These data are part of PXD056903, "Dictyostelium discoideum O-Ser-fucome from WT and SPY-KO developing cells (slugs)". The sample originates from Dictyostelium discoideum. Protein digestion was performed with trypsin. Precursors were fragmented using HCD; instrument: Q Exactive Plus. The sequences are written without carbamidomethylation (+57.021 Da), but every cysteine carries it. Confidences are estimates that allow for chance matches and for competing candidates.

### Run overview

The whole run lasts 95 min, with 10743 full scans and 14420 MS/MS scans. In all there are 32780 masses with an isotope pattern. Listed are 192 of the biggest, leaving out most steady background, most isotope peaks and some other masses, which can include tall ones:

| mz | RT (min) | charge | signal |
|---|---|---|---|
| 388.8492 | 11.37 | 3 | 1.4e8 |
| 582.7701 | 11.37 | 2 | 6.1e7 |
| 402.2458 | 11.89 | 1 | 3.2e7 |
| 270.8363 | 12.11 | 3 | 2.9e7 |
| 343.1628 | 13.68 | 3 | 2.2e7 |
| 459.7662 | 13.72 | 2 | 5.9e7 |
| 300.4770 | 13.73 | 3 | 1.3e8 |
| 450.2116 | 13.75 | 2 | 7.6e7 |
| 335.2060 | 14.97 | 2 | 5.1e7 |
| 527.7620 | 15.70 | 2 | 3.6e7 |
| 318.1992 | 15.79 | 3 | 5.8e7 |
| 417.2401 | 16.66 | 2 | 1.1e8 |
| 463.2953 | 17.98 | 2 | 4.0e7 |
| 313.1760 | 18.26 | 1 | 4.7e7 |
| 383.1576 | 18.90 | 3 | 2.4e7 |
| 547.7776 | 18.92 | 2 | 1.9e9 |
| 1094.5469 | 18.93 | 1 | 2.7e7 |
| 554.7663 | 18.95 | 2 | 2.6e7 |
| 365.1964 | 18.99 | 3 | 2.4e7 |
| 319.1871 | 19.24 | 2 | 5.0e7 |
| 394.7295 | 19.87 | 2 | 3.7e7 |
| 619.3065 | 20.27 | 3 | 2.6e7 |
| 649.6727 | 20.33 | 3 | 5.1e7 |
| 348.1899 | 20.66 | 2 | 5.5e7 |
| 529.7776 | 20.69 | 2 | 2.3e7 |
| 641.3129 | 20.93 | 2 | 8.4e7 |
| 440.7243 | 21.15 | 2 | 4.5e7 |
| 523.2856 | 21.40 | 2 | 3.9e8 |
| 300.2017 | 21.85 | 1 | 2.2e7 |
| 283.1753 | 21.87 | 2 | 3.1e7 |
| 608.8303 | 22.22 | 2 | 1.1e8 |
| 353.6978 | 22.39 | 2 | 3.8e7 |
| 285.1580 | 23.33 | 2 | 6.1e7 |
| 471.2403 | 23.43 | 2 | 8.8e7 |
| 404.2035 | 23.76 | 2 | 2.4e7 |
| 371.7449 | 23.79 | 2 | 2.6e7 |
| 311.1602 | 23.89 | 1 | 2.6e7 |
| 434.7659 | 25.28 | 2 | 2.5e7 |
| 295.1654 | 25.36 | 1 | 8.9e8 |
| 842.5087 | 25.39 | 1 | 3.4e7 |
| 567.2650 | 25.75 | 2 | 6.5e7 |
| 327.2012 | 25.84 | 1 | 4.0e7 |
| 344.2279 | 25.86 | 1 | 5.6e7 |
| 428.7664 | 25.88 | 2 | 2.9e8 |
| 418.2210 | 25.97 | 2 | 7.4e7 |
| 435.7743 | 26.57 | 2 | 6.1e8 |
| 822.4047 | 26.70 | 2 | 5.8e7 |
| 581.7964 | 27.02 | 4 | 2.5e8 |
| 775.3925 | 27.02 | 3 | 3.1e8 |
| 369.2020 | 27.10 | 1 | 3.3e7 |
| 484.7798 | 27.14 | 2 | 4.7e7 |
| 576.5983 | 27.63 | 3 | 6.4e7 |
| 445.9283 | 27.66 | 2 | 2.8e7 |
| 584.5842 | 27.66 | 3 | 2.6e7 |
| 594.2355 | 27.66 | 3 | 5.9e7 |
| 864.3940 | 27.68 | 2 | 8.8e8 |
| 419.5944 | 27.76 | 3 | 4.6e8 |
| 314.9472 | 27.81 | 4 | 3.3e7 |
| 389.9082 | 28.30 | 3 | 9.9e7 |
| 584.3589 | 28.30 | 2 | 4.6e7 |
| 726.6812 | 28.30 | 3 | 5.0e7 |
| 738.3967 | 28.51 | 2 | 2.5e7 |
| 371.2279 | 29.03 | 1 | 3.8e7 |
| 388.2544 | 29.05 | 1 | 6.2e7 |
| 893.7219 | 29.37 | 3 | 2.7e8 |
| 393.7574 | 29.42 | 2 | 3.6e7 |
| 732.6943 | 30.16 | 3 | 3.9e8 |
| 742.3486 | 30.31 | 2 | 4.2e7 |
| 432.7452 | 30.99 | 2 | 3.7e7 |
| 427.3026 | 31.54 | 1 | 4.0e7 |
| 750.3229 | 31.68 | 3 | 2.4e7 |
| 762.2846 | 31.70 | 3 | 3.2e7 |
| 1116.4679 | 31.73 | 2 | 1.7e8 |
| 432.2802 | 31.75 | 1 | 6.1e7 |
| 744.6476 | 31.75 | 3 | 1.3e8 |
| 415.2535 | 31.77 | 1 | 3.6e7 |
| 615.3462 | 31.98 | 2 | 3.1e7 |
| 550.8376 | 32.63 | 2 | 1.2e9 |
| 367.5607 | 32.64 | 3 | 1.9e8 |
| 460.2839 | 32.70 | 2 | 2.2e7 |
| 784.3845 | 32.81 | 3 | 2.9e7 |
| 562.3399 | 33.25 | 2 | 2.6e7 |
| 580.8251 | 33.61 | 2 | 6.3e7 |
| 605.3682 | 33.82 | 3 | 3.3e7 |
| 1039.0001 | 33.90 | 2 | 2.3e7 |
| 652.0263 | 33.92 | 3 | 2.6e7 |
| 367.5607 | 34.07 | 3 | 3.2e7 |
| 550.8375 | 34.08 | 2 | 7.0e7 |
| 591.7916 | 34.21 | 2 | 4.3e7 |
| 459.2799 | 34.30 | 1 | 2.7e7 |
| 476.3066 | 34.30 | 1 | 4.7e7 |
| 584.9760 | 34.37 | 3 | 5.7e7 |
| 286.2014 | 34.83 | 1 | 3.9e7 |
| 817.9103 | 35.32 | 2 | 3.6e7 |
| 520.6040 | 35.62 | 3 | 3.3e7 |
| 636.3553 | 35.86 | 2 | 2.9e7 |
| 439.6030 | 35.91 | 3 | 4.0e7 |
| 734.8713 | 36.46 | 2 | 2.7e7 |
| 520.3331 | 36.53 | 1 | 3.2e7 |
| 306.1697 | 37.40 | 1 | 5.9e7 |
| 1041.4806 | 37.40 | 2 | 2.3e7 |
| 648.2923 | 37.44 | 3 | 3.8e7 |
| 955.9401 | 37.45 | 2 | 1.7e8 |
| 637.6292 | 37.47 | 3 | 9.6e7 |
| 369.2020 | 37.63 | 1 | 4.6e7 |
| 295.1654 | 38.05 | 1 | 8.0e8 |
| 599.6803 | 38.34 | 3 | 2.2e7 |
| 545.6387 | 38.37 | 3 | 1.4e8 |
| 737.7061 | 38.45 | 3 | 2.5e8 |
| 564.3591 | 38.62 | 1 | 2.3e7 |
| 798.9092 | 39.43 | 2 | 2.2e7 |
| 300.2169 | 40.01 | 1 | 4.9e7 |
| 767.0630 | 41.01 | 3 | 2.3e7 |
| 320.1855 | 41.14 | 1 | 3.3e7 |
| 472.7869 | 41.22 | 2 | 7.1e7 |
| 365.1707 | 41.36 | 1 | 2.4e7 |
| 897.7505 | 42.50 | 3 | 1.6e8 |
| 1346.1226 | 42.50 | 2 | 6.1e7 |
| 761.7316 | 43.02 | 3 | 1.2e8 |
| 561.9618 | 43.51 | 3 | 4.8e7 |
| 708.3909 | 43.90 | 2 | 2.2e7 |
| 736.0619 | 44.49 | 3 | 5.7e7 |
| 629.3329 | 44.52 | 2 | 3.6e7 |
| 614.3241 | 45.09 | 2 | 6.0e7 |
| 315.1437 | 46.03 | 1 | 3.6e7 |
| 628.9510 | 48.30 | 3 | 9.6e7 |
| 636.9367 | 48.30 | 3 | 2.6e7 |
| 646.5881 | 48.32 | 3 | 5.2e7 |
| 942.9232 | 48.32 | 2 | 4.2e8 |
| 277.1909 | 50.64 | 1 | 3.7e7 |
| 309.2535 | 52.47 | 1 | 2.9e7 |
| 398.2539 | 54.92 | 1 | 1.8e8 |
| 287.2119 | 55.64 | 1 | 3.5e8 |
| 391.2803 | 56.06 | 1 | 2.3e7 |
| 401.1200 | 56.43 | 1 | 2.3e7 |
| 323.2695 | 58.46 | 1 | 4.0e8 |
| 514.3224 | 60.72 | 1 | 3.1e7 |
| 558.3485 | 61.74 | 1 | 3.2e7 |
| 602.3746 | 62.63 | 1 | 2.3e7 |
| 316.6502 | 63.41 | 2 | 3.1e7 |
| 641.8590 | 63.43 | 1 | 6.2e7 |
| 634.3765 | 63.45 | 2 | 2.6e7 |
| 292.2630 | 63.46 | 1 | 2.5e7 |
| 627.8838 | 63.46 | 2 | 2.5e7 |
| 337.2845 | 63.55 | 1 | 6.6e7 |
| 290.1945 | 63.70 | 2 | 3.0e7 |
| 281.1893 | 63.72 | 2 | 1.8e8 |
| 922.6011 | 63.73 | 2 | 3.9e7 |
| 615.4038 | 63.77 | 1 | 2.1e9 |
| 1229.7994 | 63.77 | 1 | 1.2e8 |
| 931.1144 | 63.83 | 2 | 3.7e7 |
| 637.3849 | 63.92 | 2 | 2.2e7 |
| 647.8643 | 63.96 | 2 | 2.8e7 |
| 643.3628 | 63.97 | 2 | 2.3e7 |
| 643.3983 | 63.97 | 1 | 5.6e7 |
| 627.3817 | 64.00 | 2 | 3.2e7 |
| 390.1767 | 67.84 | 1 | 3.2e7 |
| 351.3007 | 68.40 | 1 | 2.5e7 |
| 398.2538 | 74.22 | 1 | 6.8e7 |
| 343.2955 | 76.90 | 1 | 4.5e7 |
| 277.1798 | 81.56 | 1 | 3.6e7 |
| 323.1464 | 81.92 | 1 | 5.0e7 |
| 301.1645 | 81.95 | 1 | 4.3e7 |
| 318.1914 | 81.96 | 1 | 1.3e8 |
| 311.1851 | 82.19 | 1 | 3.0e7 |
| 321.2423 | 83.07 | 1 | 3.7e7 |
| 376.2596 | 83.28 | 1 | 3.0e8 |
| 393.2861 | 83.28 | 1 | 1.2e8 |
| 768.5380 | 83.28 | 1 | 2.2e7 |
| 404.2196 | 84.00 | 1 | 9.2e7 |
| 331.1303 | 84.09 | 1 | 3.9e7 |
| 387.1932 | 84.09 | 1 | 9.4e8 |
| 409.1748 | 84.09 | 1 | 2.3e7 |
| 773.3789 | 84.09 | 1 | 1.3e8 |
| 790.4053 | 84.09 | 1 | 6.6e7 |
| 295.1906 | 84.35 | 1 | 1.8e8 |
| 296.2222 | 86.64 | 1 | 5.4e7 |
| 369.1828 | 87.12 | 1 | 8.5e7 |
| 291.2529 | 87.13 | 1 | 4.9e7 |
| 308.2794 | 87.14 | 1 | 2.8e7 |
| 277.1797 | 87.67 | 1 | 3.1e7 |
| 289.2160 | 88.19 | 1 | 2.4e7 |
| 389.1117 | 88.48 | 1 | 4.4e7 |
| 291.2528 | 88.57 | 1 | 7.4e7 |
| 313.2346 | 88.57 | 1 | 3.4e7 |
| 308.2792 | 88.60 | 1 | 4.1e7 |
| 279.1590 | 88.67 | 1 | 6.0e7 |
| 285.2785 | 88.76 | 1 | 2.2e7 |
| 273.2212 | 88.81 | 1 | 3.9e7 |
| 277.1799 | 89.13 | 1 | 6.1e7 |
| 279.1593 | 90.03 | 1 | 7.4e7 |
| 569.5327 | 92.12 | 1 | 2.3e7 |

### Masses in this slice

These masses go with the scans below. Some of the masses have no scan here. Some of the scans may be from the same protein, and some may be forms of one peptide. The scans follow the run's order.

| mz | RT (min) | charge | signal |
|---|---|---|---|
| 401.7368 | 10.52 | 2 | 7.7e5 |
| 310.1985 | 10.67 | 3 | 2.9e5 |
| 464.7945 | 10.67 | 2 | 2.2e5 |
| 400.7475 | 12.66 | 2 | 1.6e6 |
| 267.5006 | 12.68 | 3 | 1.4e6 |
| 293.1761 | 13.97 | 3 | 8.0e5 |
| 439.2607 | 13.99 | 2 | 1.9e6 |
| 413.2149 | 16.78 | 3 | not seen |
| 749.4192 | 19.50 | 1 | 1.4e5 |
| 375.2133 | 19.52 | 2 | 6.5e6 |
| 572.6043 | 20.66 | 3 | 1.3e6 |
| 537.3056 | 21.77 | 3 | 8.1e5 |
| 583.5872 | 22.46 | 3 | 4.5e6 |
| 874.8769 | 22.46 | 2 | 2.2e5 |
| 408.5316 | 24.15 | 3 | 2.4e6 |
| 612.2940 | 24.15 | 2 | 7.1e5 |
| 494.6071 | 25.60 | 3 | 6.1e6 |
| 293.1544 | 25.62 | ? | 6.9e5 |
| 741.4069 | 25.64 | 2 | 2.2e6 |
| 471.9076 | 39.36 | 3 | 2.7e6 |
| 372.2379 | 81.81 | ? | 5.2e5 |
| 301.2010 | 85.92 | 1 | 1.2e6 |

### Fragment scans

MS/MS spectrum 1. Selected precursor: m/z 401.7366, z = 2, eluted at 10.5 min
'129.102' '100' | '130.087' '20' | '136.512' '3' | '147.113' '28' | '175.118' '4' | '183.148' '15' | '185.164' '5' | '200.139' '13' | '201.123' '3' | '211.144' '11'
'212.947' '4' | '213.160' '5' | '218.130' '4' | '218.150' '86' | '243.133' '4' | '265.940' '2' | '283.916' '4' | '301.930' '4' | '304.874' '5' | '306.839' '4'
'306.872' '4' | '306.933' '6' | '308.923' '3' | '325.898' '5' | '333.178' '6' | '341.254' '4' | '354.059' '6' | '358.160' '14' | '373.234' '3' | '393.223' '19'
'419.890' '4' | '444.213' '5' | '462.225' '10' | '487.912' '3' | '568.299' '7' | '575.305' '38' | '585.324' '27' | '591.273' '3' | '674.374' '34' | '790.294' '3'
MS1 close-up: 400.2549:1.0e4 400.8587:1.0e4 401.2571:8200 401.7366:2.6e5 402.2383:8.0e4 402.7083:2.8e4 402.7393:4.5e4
Assigned peaks: 129.102 is y1-H2O; 130.087 is y1-NH3; 147.113 is y1; 185.164 is VL-CO internal; 200.139 is y2-H2O; 201.123 is y2-NH3; 211.144 is b2-NH3; 213.160 is VL internal; 218.150 is y2; 243.133 is LE internal; 333.178 is y3; 341.254 is b3; 358.160 is LED internal; 393.223 is precursor-NH3 2+; 444.213 is y4-H2O; 462.225 is y4; 568.299 is b5-NH3; 575.305 is y5; 585.324 is b5; 674.374 is y6
Candidates, best first:
- KVLEDAK (99%)

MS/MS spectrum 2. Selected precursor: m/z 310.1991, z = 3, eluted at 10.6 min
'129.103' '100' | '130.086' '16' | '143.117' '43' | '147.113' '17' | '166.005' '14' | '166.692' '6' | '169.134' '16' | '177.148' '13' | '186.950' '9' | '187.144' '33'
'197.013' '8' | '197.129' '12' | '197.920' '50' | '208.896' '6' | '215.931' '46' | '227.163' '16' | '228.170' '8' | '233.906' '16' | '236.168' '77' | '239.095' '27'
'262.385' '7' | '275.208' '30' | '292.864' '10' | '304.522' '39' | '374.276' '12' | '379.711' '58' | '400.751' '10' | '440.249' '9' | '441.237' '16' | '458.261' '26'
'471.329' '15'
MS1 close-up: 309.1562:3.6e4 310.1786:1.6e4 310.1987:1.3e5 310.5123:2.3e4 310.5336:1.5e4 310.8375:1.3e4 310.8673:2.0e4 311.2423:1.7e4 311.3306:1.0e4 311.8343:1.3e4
Assigned peaks: 129.103 is y1-H2O; 130.086 is y1-NH3; 147.113 is y1; 236.168 is y4 2+; 275.208 is y2; 304.522 is precursor-NH3 3+; 374.276 is y3; 400.751 is y7 2+; 440.249 is b4-H2O; 441.237 is b4-NH3; 458.261 is b4; 471.329 is y4
Candidates, best first:
- KTLDPVKK (99%)

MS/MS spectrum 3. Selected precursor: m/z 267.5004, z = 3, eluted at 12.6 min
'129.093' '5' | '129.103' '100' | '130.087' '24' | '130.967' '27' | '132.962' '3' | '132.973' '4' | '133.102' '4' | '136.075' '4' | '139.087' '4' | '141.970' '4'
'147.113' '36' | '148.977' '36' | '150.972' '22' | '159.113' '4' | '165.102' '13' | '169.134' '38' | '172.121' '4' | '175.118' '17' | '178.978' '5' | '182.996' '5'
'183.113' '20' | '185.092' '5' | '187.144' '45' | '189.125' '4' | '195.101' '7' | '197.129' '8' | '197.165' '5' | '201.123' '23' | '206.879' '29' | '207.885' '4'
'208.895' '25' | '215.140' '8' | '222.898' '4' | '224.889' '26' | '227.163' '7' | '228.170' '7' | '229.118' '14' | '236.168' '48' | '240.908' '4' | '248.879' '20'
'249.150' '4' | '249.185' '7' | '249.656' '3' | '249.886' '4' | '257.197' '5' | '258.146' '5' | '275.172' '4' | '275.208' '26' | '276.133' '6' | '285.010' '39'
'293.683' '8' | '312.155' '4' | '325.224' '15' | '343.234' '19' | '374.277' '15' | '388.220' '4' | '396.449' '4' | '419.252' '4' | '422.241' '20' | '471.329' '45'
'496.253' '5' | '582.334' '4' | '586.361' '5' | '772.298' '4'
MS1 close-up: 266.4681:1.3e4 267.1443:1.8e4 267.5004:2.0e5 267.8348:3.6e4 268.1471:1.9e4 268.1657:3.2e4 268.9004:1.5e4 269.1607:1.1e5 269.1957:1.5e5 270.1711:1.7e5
Relative to scan 2, this peptide measures about 128.10 Da lighter. Recurring here: that scan's y1, y2, y3, y4 and y4 2+.
Assigned peaks: 129.103 is y1-H2O; 130.087 is y1-NH3; 147.113 is y1; 187.144 is a2; 197.129 is b2-H2O; 215.140 is b2; 236.168 is y4 2+; 257.197 is y2-H2O; 275.208 is y2; 293.683 is y5 2+; 312.155 is b3-H2O; 325.224 is PVK internal; 374.277 is y3; 471.329 is y4; 586.361 is y5
Candidates, best first:
- TLDPVKK (99%)

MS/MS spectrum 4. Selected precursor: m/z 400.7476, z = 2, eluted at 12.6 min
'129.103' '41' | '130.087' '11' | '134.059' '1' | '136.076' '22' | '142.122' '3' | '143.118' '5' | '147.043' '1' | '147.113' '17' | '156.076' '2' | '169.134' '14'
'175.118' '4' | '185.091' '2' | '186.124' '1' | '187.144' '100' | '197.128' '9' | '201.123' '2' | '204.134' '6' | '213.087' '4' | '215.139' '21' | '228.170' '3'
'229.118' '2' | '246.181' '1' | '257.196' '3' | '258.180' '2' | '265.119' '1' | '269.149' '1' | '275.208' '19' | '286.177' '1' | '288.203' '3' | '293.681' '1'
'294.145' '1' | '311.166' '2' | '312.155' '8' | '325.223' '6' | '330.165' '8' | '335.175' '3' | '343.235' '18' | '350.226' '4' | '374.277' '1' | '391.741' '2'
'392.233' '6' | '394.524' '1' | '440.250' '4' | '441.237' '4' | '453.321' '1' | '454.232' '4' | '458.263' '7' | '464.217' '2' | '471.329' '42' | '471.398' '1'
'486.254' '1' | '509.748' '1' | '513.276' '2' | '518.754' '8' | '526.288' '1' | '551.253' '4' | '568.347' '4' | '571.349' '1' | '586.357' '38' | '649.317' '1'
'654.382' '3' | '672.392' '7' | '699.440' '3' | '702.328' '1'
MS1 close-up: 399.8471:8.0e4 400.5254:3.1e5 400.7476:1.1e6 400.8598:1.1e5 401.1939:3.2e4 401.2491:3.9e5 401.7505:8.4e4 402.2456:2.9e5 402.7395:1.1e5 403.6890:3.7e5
The same neutral mass as scan 3, at another charge and at about the same time. Shared peaks include that scan's b2, y1, y2, y3, y4, y5 and y5 2+.
Assigned peaks: 129.103 is y1-H2O; 130.087 is y1-NH3; 147.113 is y1; 185.091 is DP-CO internal; 187.144 is a2; 197.128 is b2-H2O; 201.123 is LD-CO internal; 213.087 is DP internal; 215.139 is b2; 228.170 is VK internal; 229.118 is LD internal; 257.196 is y2-H2O; 258.180 is y2-NH3; 275.208 is y2; 293.681 is y5 2+; 312.155 is b3-H2O; 325.223 is PVK internal; 330.165 is b3; 350.226 is y6 2+; 374.277 is y3; 391.741 is precursor-H2O 2+; 392.233 is precursor-NH3 2+; 440.250 is DPVK internal; 453.321 is y4-H2O; 471.329 is y4; 526.288 is b5; 568.347 is y5-H2O; 586.357 is y5; 654.382 is b6; 699.440 is y6
Candidates, best first:
- TLDPVKK (98%)

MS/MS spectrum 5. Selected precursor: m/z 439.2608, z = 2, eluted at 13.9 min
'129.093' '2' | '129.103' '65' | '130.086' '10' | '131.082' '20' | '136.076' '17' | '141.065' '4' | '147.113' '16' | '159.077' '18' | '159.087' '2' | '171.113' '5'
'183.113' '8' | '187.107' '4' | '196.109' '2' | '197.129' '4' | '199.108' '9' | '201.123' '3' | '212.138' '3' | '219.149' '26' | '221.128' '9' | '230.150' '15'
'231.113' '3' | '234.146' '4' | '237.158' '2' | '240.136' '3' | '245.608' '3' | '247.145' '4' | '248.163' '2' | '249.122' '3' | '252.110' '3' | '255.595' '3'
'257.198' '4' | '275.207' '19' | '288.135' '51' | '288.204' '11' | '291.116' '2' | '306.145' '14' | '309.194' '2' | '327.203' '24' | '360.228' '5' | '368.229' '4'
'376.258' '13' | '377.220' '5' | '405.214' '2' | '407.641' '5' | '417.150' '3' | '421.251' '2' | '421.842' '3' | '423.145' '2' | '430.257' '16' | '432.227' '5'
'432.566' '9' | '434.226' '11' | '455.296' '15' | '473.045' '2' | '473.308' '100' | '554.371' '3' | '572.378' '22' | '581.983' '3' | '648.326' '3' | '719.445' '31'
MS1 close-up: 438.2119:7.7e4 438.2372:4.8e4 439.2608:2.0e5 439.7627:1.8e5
Assigned peaks: 129.103 is y1-H2O; 130.086 is y1-NH3; 131.082 is a2; 141.065 is b2-H2O; 147.113 is y1; 159.077 is b2; 171.113 is PT-CO internal; 197.129 is VP internal; 199.108 is PT internal; 212.138 is TK-H2O internal; 219.149 is FV-CO internal; 221.128 is TF-CO internal; 230.150 is TK internal; 231.113 is TF-H2O internal; 237.158 is y4 2+; 247.145 is FV internal; 249.122 is TF internal; 257.198 is y2-H2O; 275.207 is y2; 288.135 is b3-H2O; 306.145 is b3; 309.194 is PTK-H2O internal; 327.203 is PTK internal; 360.228 is y6 2+; 376.258 is y3; 377.220 is a4; 405.214 is b4; 430.257 is precursor-H2O 2+; 455.296 is y4-H2O; 473.308 is y4; 554.371 is y5-H2O; 572.378 is y5; 719.445 is y6
Candidates, best first:
- GTFVPTKK (99%)

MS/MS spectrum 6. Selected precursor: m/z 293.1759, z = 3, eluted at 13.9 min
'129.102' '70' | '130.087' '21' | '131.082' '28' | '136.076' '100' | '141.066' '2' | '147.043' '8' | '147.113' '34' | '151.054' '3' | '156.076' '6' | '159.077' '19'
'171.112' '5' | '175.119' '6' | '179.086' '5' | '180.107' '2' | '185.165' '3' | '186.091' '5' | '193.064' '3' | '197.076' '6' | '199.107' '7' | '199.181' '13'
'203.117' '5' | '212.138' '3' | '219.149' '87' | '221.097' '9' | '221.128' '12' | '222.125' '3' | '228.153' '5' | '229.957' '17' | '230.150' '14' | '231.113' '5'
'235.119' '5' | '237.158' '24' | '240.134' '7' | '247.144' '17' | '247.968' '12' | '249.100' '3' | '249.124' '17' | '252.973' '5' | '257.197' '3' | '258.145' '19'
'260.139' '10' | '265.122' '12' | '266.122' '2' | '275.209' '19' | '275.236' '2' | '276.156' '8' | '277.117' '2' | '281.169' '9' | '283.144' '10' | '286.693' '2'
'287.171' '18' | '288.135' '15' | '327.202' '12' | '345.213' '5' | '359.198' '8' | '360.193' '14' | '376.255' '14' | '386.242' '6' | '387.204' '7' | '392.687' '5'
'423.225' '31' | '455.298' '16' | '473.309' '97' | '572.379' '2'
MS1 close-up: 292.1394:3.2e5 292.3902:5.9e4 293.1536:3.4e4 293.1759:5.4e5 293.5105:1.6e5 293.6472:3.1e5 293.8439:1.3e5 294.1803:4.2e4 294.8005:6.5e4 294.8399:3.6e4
The same neutral mass as scan 5, at another charge and at about the same time. Recurring here: scan 5's b2, y1, y2, y3, y4, y4 2+ and y5.
Assigned peaks: 129.102 is y1-H2O; 130.087 is y1-NH3; 131.082 is a2; 141.066 is b2-H2O; 147.113 is y1; 159.077 is b2; 228.153 is y4-H2O 2+; 237.158 is y4 2+; 257.197 is y2-H2O; 275.209 is y2; 286.693 is y5 2+; 287.171 is precursor-H2O 3+; 288.135 is b3-H2O; 327.202 is PTK internal; 376.255 is y3; 387.204 is b4-H2O; 455.298 is y4-H2O; 473.309 is y4; 572.379 is y5
Candidates, best first:
- GTFVPTKK (99%)

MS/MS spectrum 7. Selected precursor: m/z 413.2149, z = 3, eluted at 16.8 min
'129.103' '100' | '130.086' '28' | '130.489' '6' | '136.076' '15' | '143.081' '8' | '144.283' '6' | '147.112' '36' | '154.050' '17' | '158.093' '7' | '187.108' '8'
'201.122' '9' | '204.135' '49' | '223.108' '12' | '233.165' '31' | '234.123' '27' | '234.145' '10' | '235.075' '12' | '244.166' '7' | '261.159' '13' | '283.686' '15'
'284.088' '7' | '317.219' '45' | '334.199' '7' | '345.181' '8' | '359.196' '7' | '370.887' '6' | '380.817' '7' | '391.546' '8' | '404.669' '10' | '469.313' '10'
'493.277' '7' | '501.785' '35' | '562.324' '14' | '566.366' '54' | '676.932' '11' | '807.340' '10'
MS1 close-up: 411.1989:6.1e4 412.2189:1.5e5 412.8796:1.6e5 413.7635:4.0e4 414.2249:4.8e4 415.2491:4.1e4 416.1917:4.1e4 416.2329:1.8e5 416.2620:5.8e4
Assigned peaks: 129.103 is y1-H2O; 130.086 is y1-NH3; 147.112 is y1; 187.108 is y2-NH3; 204.135 is y2; 235.075 is b2; 317.219 is y3; 345.181 is TKD internal; 391.546 is precursor-CH4SO 3+; 493.277 is y9-NH3 2+; 501.785 is y9 2+; 807.340 is b7
Candidates, best first:
- SM(ox)TKDNNLLGK selected as M+1 (99%)

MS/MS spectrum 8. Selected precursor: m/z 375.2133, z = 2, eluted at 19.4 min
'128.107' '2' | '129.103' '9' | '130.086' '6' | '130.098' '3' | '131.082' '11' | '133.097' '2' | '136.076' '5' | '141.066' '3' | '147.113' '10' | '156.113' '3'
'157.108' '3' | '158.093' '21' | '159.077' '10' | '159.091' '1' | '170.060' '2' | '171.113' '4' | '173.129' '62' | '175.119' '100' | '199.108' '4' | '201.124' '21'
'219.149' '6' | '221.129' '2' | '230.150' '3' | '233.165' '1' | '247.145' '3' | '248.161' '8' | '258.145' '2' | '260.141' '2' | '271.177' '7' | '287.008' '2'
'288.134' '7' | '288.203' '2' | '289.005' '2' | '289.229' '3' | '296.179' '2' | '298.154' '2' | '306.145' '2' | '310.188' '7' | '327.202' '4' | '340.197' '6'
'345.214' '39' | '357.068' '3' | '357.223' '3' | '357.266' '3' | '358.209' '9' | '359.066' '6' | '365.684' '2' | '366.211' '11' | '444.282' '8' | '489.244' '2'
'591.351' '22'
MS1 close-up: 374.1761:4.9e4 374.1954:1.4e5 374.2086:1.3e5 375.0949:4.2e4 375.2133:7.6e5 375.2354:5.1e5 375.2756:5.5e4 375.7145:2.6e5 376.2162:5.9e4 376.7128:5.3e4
Against scan 6, the neutral mass is about 128.09 Da lighter. The peaks in common include that scan's b2 and y1. Shifted by that mass: that scan's y3 to 248.161 (y2 here), y4 to 345.214 (y3 here), y5 to 444.282 (y4 here).
Assigned peaks: 129.103 is y1-H2O; 130.086 is y1-NH3; 131.082 is a2; 141.066 is b2-H2O; 147.113 is y1; 159.077 is b2; 230.150 is y2-H2O; 248.161 is y2; 288.134 is b3-H2O; 296.179 is y5 2+; 306.145 is b3; 327.202 is y3-H2O; 345.214 is y3; 366.211 is precursor-H2O 2+; 444.282 is y4; 591.351 is y5
Candidates, best first:
- GTFVPTK (99%)

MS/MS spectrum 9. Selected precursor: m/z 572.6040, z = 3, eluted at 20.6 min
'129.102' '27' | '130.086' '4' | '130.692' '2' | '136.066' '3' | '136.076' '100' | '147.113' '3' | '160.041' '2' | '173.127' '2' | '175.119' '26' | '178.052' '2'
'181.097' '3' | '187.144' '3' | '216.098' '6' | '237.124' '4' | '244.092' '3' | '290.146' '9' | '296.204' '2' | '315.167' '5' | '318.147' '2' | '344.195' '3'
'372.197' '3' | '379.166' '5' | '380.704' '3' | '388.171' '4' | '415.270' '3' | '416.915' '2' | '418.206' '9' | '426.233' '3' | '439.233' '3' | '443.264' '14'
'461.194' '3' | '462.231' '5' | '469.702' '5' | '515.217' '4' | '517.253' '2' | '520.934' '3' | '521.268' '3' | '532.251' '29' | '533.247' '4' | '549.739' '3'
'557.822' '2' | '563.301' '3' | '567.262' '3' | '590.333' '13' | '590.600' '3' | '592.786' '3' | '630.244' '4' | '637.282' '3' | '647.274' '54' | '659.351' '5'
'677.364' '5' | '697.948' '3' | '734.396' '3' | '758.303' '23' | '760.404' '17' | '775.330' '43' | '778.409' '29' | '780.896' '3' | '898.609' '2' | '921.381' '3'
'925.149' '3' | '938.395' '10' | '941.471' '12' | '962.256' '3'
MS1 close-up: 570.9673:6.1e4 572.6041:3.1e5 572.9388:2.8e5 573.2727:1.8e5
Assigned peaks: 136.076 is Imm-Y; 175.119 is y1; 216.098 is SQ internal; 244.092 is QD internal; 290.146 is y2; 315.167 is SQV internal; 344.195 is b3; 379.166 is y6-H2O 2+; 380.704 is b7-H2O 2+; 388.171 is y6 2+; 415.270 is a4; 418.206 is y3; 426.233 is b4-NH3; 443.264 is b4; 461.194 is y7-NH3 2+; 462.231 is b8-H2O 2+; 469.702 is y7 2+; 515.217 is y4-NH3; 532.251 is y4; 590.333 is b5; 592.786 is b10 2+; 630.244 is y5-NH3; 637.282 is y10 2+; 647.274 is y5; 659.351 is b6-H2O; 677.364 is b6; 758.303 is y6-NH3; 760.404 is b7-H2O; 775.330 is y6; 778.409 is b7; 921.381 is y7-NH3; 938.395 is y7; 941.471 is b8
Candidates, best first:
- KSQVFSTYQDNQDR (99%)

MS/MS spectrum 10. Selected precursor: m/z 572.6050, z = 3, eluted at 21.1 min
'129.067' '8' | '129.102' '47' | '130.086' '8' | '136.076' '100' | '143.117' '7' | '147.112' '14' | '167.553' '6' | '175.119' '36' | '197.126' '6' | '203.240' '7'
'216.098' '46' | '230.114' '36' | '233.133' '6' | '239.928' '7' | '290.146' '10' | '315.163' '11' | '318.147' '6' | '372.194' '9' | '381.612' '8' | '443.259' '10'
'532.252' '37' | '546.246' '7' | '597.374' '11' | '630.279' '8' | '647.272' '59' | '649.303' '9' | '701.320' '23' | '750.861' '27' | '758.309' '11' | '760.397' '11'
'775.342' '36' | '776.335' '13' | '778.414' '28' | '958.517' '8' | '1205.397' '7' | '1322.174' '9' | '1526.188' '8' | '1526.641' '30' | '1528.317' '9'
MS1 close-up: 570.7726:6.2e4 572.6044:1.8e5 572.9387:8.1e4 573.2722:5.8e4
The same precursor as scan 9. Recurring here: scan 9's b4, b7, y1, y2, y4, y5 and y6.
Assigned peaks: 136.076 is Imm-Y; 175.119 is y1; 216.098 is SQ internal; 290.146 is y2; 443.259 is b4; 532.252 is y4; 647.272 is y5; 758.309 is y6-NH3; 760.397 is b7-H2O; 775.342 is y6; 778.414 is b7
Candidates, best first:
- KSQVFSTYQDNQDR (99%)

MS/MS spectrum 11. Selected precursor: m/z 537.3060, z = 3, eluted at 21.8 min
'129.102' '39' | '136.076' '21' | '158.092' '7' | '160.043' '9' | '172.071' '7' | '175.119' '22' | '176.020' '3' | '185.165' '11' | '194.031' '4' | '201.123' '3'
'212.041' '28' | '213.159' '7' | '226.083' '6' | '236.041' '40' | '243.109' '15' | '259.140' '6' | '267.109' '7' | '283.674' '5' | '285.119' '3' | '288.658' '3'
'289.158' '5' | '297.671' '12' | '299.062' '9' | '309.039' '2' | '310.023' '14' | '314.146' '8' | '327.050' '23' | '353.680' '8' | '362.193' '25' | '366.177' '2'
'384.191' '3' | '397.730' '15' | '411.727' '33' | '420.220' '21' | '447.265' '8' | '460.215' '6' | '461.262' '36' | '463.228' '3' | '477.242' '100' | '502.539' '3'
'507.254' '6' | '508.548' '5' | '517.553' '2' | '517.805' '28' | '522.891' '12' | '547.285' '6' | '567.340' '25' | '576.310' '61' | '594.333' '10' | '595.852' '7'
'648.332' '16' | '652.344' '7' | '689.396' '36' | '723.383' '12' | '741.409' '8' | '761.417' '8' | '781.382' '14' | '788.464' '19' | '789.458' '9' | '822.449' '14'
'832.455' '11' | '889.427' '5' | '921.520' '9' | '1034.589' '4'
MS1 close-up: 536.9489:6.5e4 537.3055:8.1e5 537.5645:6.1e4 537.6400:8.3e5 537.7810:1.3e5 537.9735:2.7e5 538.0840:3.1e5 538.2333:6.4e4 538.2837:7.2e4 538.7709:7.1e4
Assigned peaks: 158.092 is y1-NH3; 175.119 is y1; 185.165 is VL-CO internal; 213.159 is VL internal; 259.140 is y2-NH3; 267.109 is HE internal; 288.658 is y6 2+; 289.158 is b5-NH3 2+; 297.671 is b5 2+; 353.680 is b6-NH3 2+; 362.193 is b6 2+; 366.177 is HEV internal; 411.727 is b7 2+; 420.220 is y4; 460.215 is y5-NH3; 461.262 is b8 2+; 477.242 is y5; 517.805 is b9 2+; 567.340 is b10 2+; 576.310 is y6; 594.333 is b5; 595.852 is b11 2+; 689.396 is y7; 723.383 is b6; 741.409 is y14 2+; 788.464 is y8; 822.449 is b7; 921.520 is b8
Candidates, best first:
- KSQIHEVVLVGGSTR (99%)

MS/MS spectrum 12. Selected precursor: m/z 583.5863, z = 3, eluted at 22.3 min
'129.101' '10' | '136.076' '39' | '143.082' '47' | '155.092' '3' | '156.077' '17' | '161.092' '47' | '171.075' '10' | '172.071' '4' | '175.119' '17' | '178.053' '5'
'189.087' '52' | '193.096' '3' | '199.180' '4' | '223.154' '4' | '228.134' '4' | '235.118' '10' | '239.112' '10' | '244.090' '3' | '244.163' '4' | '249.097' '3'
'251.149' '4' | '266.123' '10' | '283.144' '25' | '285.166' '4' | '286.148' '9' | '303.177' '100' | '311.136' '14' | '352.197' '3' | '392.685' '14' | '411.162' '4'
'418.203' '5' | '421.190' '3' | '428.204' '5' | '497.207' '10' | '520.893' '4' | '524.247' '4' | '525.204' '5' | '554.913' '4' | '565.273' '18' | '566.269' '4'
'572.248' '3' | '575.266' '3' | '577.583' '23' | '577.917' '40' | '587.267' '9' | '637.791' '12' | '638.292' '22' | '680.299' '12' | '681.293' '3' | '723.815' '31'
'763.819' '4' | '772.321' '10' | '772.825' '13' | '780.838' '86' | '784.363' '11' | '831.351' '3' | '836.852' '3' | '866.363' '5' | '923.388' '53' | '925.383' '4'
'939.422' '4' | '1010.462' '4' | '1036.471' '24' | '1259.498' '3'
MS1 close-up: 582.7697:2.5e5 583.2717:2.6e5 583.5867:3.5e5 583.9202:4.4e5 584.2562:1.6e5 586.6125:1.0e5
Assigned peaks: 161.092 is a2; 171.075 is b2-H2O; 172.071 is NG internal; 175.119 is y1; 189.087 is b2; 223.154 is HL-CO internal; 228.134 is LGG internal; 239.112 is TH internal; 244.090 is DQ internal; 251.149 is HL internal; 283.144 is y4 2+; 285.166 is y2-H2O; 286.148 is y2-NH3; 303.177 is y2; 352.197 is THL internal; 411.162 is GDTH internal; 418.203 is y3; 520.893 is y14 3+; 565.273 is y4; 577.583 is precursor-H2O 3+; 577.917 is precursor-NH3 3+; 587.267 is y10 2+; 637.791 is y11 2+; 680.299 is y5; 723.815 is y13 2+; 772.321 is y14-NH3 2+; 772.825 is y14-NH3 2+ isotope; 780.838 is y14 2+; 866.363 is y7; 923.388 is y8; 1036.471 is y9
Candidates, best first:
- STNGDTHLGGEDFDQR (99%)

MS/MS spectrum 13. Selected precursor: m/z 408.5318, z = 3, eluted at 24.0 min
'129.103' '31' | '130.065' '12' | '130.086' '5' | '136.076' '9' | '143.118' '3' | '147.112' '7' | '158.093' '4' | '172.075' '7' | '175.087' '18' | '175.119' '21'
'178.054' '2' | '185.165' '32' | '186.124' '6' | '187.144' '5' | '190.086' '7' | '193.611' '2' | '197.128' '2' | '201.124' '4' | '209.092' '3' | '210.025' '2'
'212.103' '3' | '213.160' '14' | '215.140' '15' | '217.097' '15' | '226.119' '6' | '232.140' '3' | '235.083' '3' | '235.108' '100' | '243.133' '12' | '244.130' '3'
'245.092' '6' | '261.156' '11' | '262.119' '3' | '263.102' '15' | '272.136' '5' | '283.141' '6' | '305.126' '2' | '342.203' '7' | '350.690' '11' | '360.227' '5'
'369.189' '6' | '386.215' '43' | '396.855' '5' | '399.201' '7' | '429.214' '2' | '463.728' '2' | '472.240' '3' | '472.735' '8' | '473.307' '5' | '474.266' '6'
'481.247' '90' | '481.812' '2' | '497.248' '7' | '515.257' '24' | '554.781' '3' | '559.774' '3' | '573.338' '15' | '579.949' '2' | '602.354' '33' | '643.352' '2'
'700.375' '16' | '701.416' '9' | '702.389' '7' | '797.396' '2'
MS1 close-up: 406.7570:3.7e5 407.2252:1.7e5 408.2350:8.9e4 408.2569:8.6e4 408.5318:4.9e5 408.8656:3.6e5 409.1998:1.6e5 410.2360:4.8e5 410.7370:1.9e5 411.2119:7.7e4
Assigned peaks: 158.093 is y1-NH3; 175.119 is y1; 186.124 is GK internal; 193.611 is y3 2+; 212.103 is PN internal; 235.108 is a2; 245.092 is b2-H2O; 262.119 is FN internal; 263.102 is b2; 272.136 is y2-NH3; 350.690 is y6 2+; 369.189 is y3-NH3; 386.215 is y3; 399.201 is y7-NH3 2+; 472.240 is y8-H2O 2+; 472.735 is y8-NH3 2+; 481.247 is y8 2+; 497.248 is y4-H2O; 515.257 is y4; 554.781 is y9 2+; 643.352 is y5; 700.375 is y6; 797.396 is y7-NH3
Candidates, best first:
- DFFNGKEPNR (99%)

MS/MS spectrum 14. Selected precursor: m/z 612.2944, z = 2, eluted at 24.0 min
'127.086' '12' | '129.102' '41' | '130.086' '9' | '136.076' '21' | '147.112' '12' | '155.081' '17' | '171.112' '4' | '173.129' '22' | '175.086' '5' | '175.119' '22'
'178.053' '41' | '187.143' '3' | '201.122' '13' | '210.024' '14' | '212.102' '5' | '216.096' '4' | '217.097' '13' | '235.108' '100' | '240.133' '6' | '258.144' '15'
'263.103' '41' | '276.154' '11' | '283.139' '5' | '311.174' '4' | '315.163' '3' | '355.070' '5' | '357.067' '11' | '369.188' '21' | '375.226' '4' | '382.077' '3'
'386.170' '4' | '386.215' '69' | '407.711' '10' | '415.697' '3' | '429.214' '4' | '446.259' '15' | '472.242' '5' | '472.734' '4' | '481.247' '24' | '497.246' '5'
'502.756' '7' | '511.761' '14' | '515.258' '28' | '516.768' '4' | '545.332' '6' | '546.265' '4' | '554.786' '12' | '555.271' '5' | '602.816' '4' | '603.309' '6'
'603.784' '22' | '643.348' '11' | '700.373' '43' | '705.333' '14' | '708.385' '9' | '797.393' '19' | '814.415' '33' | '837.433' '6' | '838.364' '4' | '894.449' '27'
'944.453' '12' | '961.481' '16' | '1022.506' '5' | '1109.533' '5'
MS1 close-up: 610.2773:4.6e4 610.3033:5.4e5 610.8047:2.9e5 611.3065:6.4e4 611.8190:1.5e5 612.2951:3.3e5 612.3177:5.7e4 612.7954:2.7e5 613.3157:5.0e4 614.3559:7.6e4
The same neutral mass as scan 13, in a different charge state and at about the same time. Shared peaks include scan 13's b2, y1, y3, y4, y5, y6, y8 2+ and y9 2+.
Assigned peaks: 175.119 is y1; 212.102 is PN internal; 235.108 is a2; 240.133 is KE-H2O internal; 258.144 is KE internal; 263.103 is b2; 369.188 is y3-NH3; 386.215 is y3; 407.711 is y7 2+; 472.242 is y8-H2O 2+; 472.734 is y8-NH3 2+; 481.247 is y8 2+; 497.246 is y4-H2O; 515.258 is y4; 546.265 is y9-NH3 2+; 554.786 is y9 2+; 603.784 is precursor-NH3 2+; 643.348 is y5; 700.373 is y6; 797.393 is y7-NH3; 814.415 is y7; 838.364 is b7; 944.453 is y8-NH3; 961.481 is y8
Candidates, best first:
- DFFNGKEPNR (99%)

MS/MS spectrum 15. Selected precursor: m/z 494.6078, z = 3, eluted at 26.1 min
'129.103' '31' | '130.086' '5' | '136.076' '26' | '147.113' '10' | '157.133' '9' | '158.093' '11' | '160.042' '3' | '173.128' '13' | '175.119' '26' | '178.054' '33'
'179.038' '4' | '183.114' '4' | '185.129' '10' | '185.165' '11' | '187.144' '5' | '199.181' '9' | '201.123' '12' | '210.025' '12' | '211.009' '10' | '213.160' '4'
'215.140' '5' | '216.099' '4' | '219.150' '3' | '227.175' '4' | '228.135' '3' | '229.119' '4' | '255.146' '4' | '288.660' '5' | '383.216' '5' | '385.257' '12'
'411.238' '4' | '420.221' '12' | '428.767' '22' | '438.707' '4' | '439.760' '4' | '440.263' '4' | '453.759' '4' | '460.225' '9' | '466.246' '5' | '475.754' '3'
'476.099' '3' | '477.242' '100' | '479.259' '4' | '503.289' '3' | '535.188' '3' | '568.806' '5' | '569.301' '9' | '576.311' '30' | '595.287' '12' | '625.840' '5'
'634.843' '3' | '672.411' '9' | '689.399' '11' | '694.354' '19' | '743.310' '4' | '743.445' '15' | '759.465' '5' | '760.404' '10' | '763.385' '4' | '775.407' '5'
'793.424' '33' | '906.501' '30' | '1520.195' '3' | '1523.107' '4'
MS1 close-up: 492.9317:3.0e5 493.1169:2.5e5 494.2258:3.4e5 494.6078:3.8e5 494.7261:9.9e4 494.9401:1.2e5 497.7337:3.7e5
Compared with scan 11, the neutral mass is about 128.09 Da lighter. Shared peaks include scan 11's y1, y4, y5, y6, y6 2+ and y7. Shifted by that mass, divided by the ion's charge: that scan's b5 to 466.246 (b4 here), b6 to 595.287 (b5 here), b7 to 694.354 (b6 here), b8 to 793.424 (b7 here), b9 2+ to 453.759 (b8 2+ here).
Assigned peaks: 158.093 is y1-NH3; 175.119 is y1; 185.165 is VL-CO internal; 201.123 is EV-CO internal; 213.160 is VL internal; 216.099 is b2; 229.119 is EV internal; 288.660 is y6 2+; 420.221 is y4; 453.759 is b8 2+; 466.246 is b4; 477.242 is y5; 503.289 is b9 2+; 568.806 is y11-NH3 2+; 576.311 is y6; 595.287 is b5; 689.399 is y7; 694.354 is b6; 775.407 is b7-H2O; 793.424 is b7; 906.501 is b8
Candidates, best first:
- SQIHEVVLVGGSTR (99%)

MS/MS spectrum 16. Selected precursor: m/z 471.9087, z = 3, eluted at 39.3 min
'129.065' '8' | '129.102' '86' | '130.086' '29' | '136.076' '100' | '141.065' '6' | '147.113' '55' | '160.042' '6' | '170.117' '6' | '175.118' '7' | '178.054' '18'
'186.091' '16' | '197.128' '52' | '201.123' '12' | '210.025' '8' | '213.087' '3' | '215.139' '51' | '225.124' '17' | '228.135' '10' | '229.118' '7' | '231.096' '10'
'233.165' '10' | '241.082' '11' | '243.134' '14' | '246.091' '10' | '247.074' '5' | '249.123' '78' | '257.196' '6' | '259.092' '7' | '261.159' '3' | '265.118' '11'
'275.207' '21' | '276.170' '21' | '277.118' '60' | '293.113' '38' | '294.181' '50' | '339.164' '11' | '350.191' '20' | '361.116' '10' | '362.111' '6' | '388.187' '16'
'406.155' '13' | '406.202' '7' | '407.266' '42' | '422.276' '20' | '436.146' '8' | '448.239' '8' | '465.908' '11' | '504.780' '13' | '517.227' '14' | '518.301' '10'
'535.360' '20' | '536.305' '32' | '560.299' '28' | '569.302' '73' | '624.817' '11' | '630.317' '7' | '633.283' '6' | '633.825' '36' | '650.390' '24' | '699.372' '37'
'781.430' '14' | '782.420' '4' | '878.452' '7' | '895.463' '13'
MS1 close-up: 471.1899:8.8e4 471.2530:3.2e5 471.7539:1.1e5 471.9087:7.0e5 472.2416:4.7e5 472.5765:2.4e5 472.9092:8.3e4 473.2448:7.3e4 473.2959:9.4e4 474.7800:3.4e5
Assigned peaks: 129.102 is y1-H2O; 130.086 is y1-NH3; 147.113 is y1; 249.123 is a2; 257.196 is y2-H2O; 275.207 is y2; 277.118 is b2; 361.116 is NMD internal; 406.155 is b3; 422.276 is y3; 448.239 is y7 2+; 465.908 is precursor-H2O 3+; 504.780 is y8 2+; 535.360 is y4; 560.299 is y9-H2O 2+; 569.302 is y9 2+; 624.817 is y10-H2O 2+; 633.283 is b5; 633.825 is y10 2+; 650.390 is y5; 781.430 is y6; 878.452 is y7-NH3; 895.463 is y7
Candidates, best first:
- FEELNMDLFKK (99%)

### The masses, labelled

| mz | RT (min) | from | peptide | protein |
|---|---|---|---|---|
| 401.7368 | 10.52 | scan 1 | KVLEDAK | bip2 |
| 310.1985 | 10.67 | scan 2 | KTLDPVKK | bip2 |
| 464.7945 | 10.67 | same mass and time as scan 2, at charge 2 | KTLDPVKK | bip2 |
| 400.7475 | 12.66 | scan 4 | TLDPVKK | bip2 |
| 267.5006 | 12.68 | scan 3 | TLDPVKK | bip2 |
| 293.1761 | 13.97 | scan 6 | GTFVPTKK | bip2 |
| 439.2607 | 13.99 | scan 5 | GTFVPTKK | bip2 |
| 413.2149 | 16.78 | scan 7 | SM(ox)TKDNNLLGK selected as M+1 | bip2 |
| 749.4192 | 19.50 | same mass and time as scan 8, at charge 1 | GTFVPTK | bip2 |
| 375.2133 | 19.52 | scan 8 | GTFVPTK | bip2 |
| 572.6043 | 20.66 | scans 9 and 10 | KSQVFSTYQDNQDR | bip2 |
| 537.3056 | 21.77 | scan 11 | KSQIHEVVLVGGSTR | bip2 |
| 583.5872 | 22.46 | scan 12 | STNGDTHLGGEDFDQR | bip2 |
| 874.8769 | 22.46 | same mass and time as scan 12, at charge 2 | STNGDTHLGGEDFDQR | bip2 |
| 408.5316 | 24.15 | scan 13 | DFFNGKEPNR | bip2 |
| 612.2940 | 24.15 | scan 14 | DFFNGKEPNR | bip2 |
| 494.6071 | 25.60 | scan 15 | SQIHEVVLVGGSTR | bip2 |
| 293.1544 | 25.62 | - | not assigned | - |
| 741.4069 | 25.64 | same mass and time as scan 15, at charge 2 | SQIHEVVLVGGSTR | bip2 |
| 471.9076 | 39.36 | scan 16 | FEELNMDLFKK | bip2 |
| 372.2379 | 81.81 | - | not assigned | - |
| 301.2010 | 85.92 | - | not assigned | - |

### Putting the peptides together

- Scans 1, 2, 3, 4, 5, 6, 7, 8, 9, 10, 11, 12, 13, 14, 15 and 16: 12 peptides of Luminal-binding protein 2 (bip2, Q8T869). These scans cover residues 249-264, 330-353, 356-370, 380-389, 443-463 and 474-484 of its 658 residues.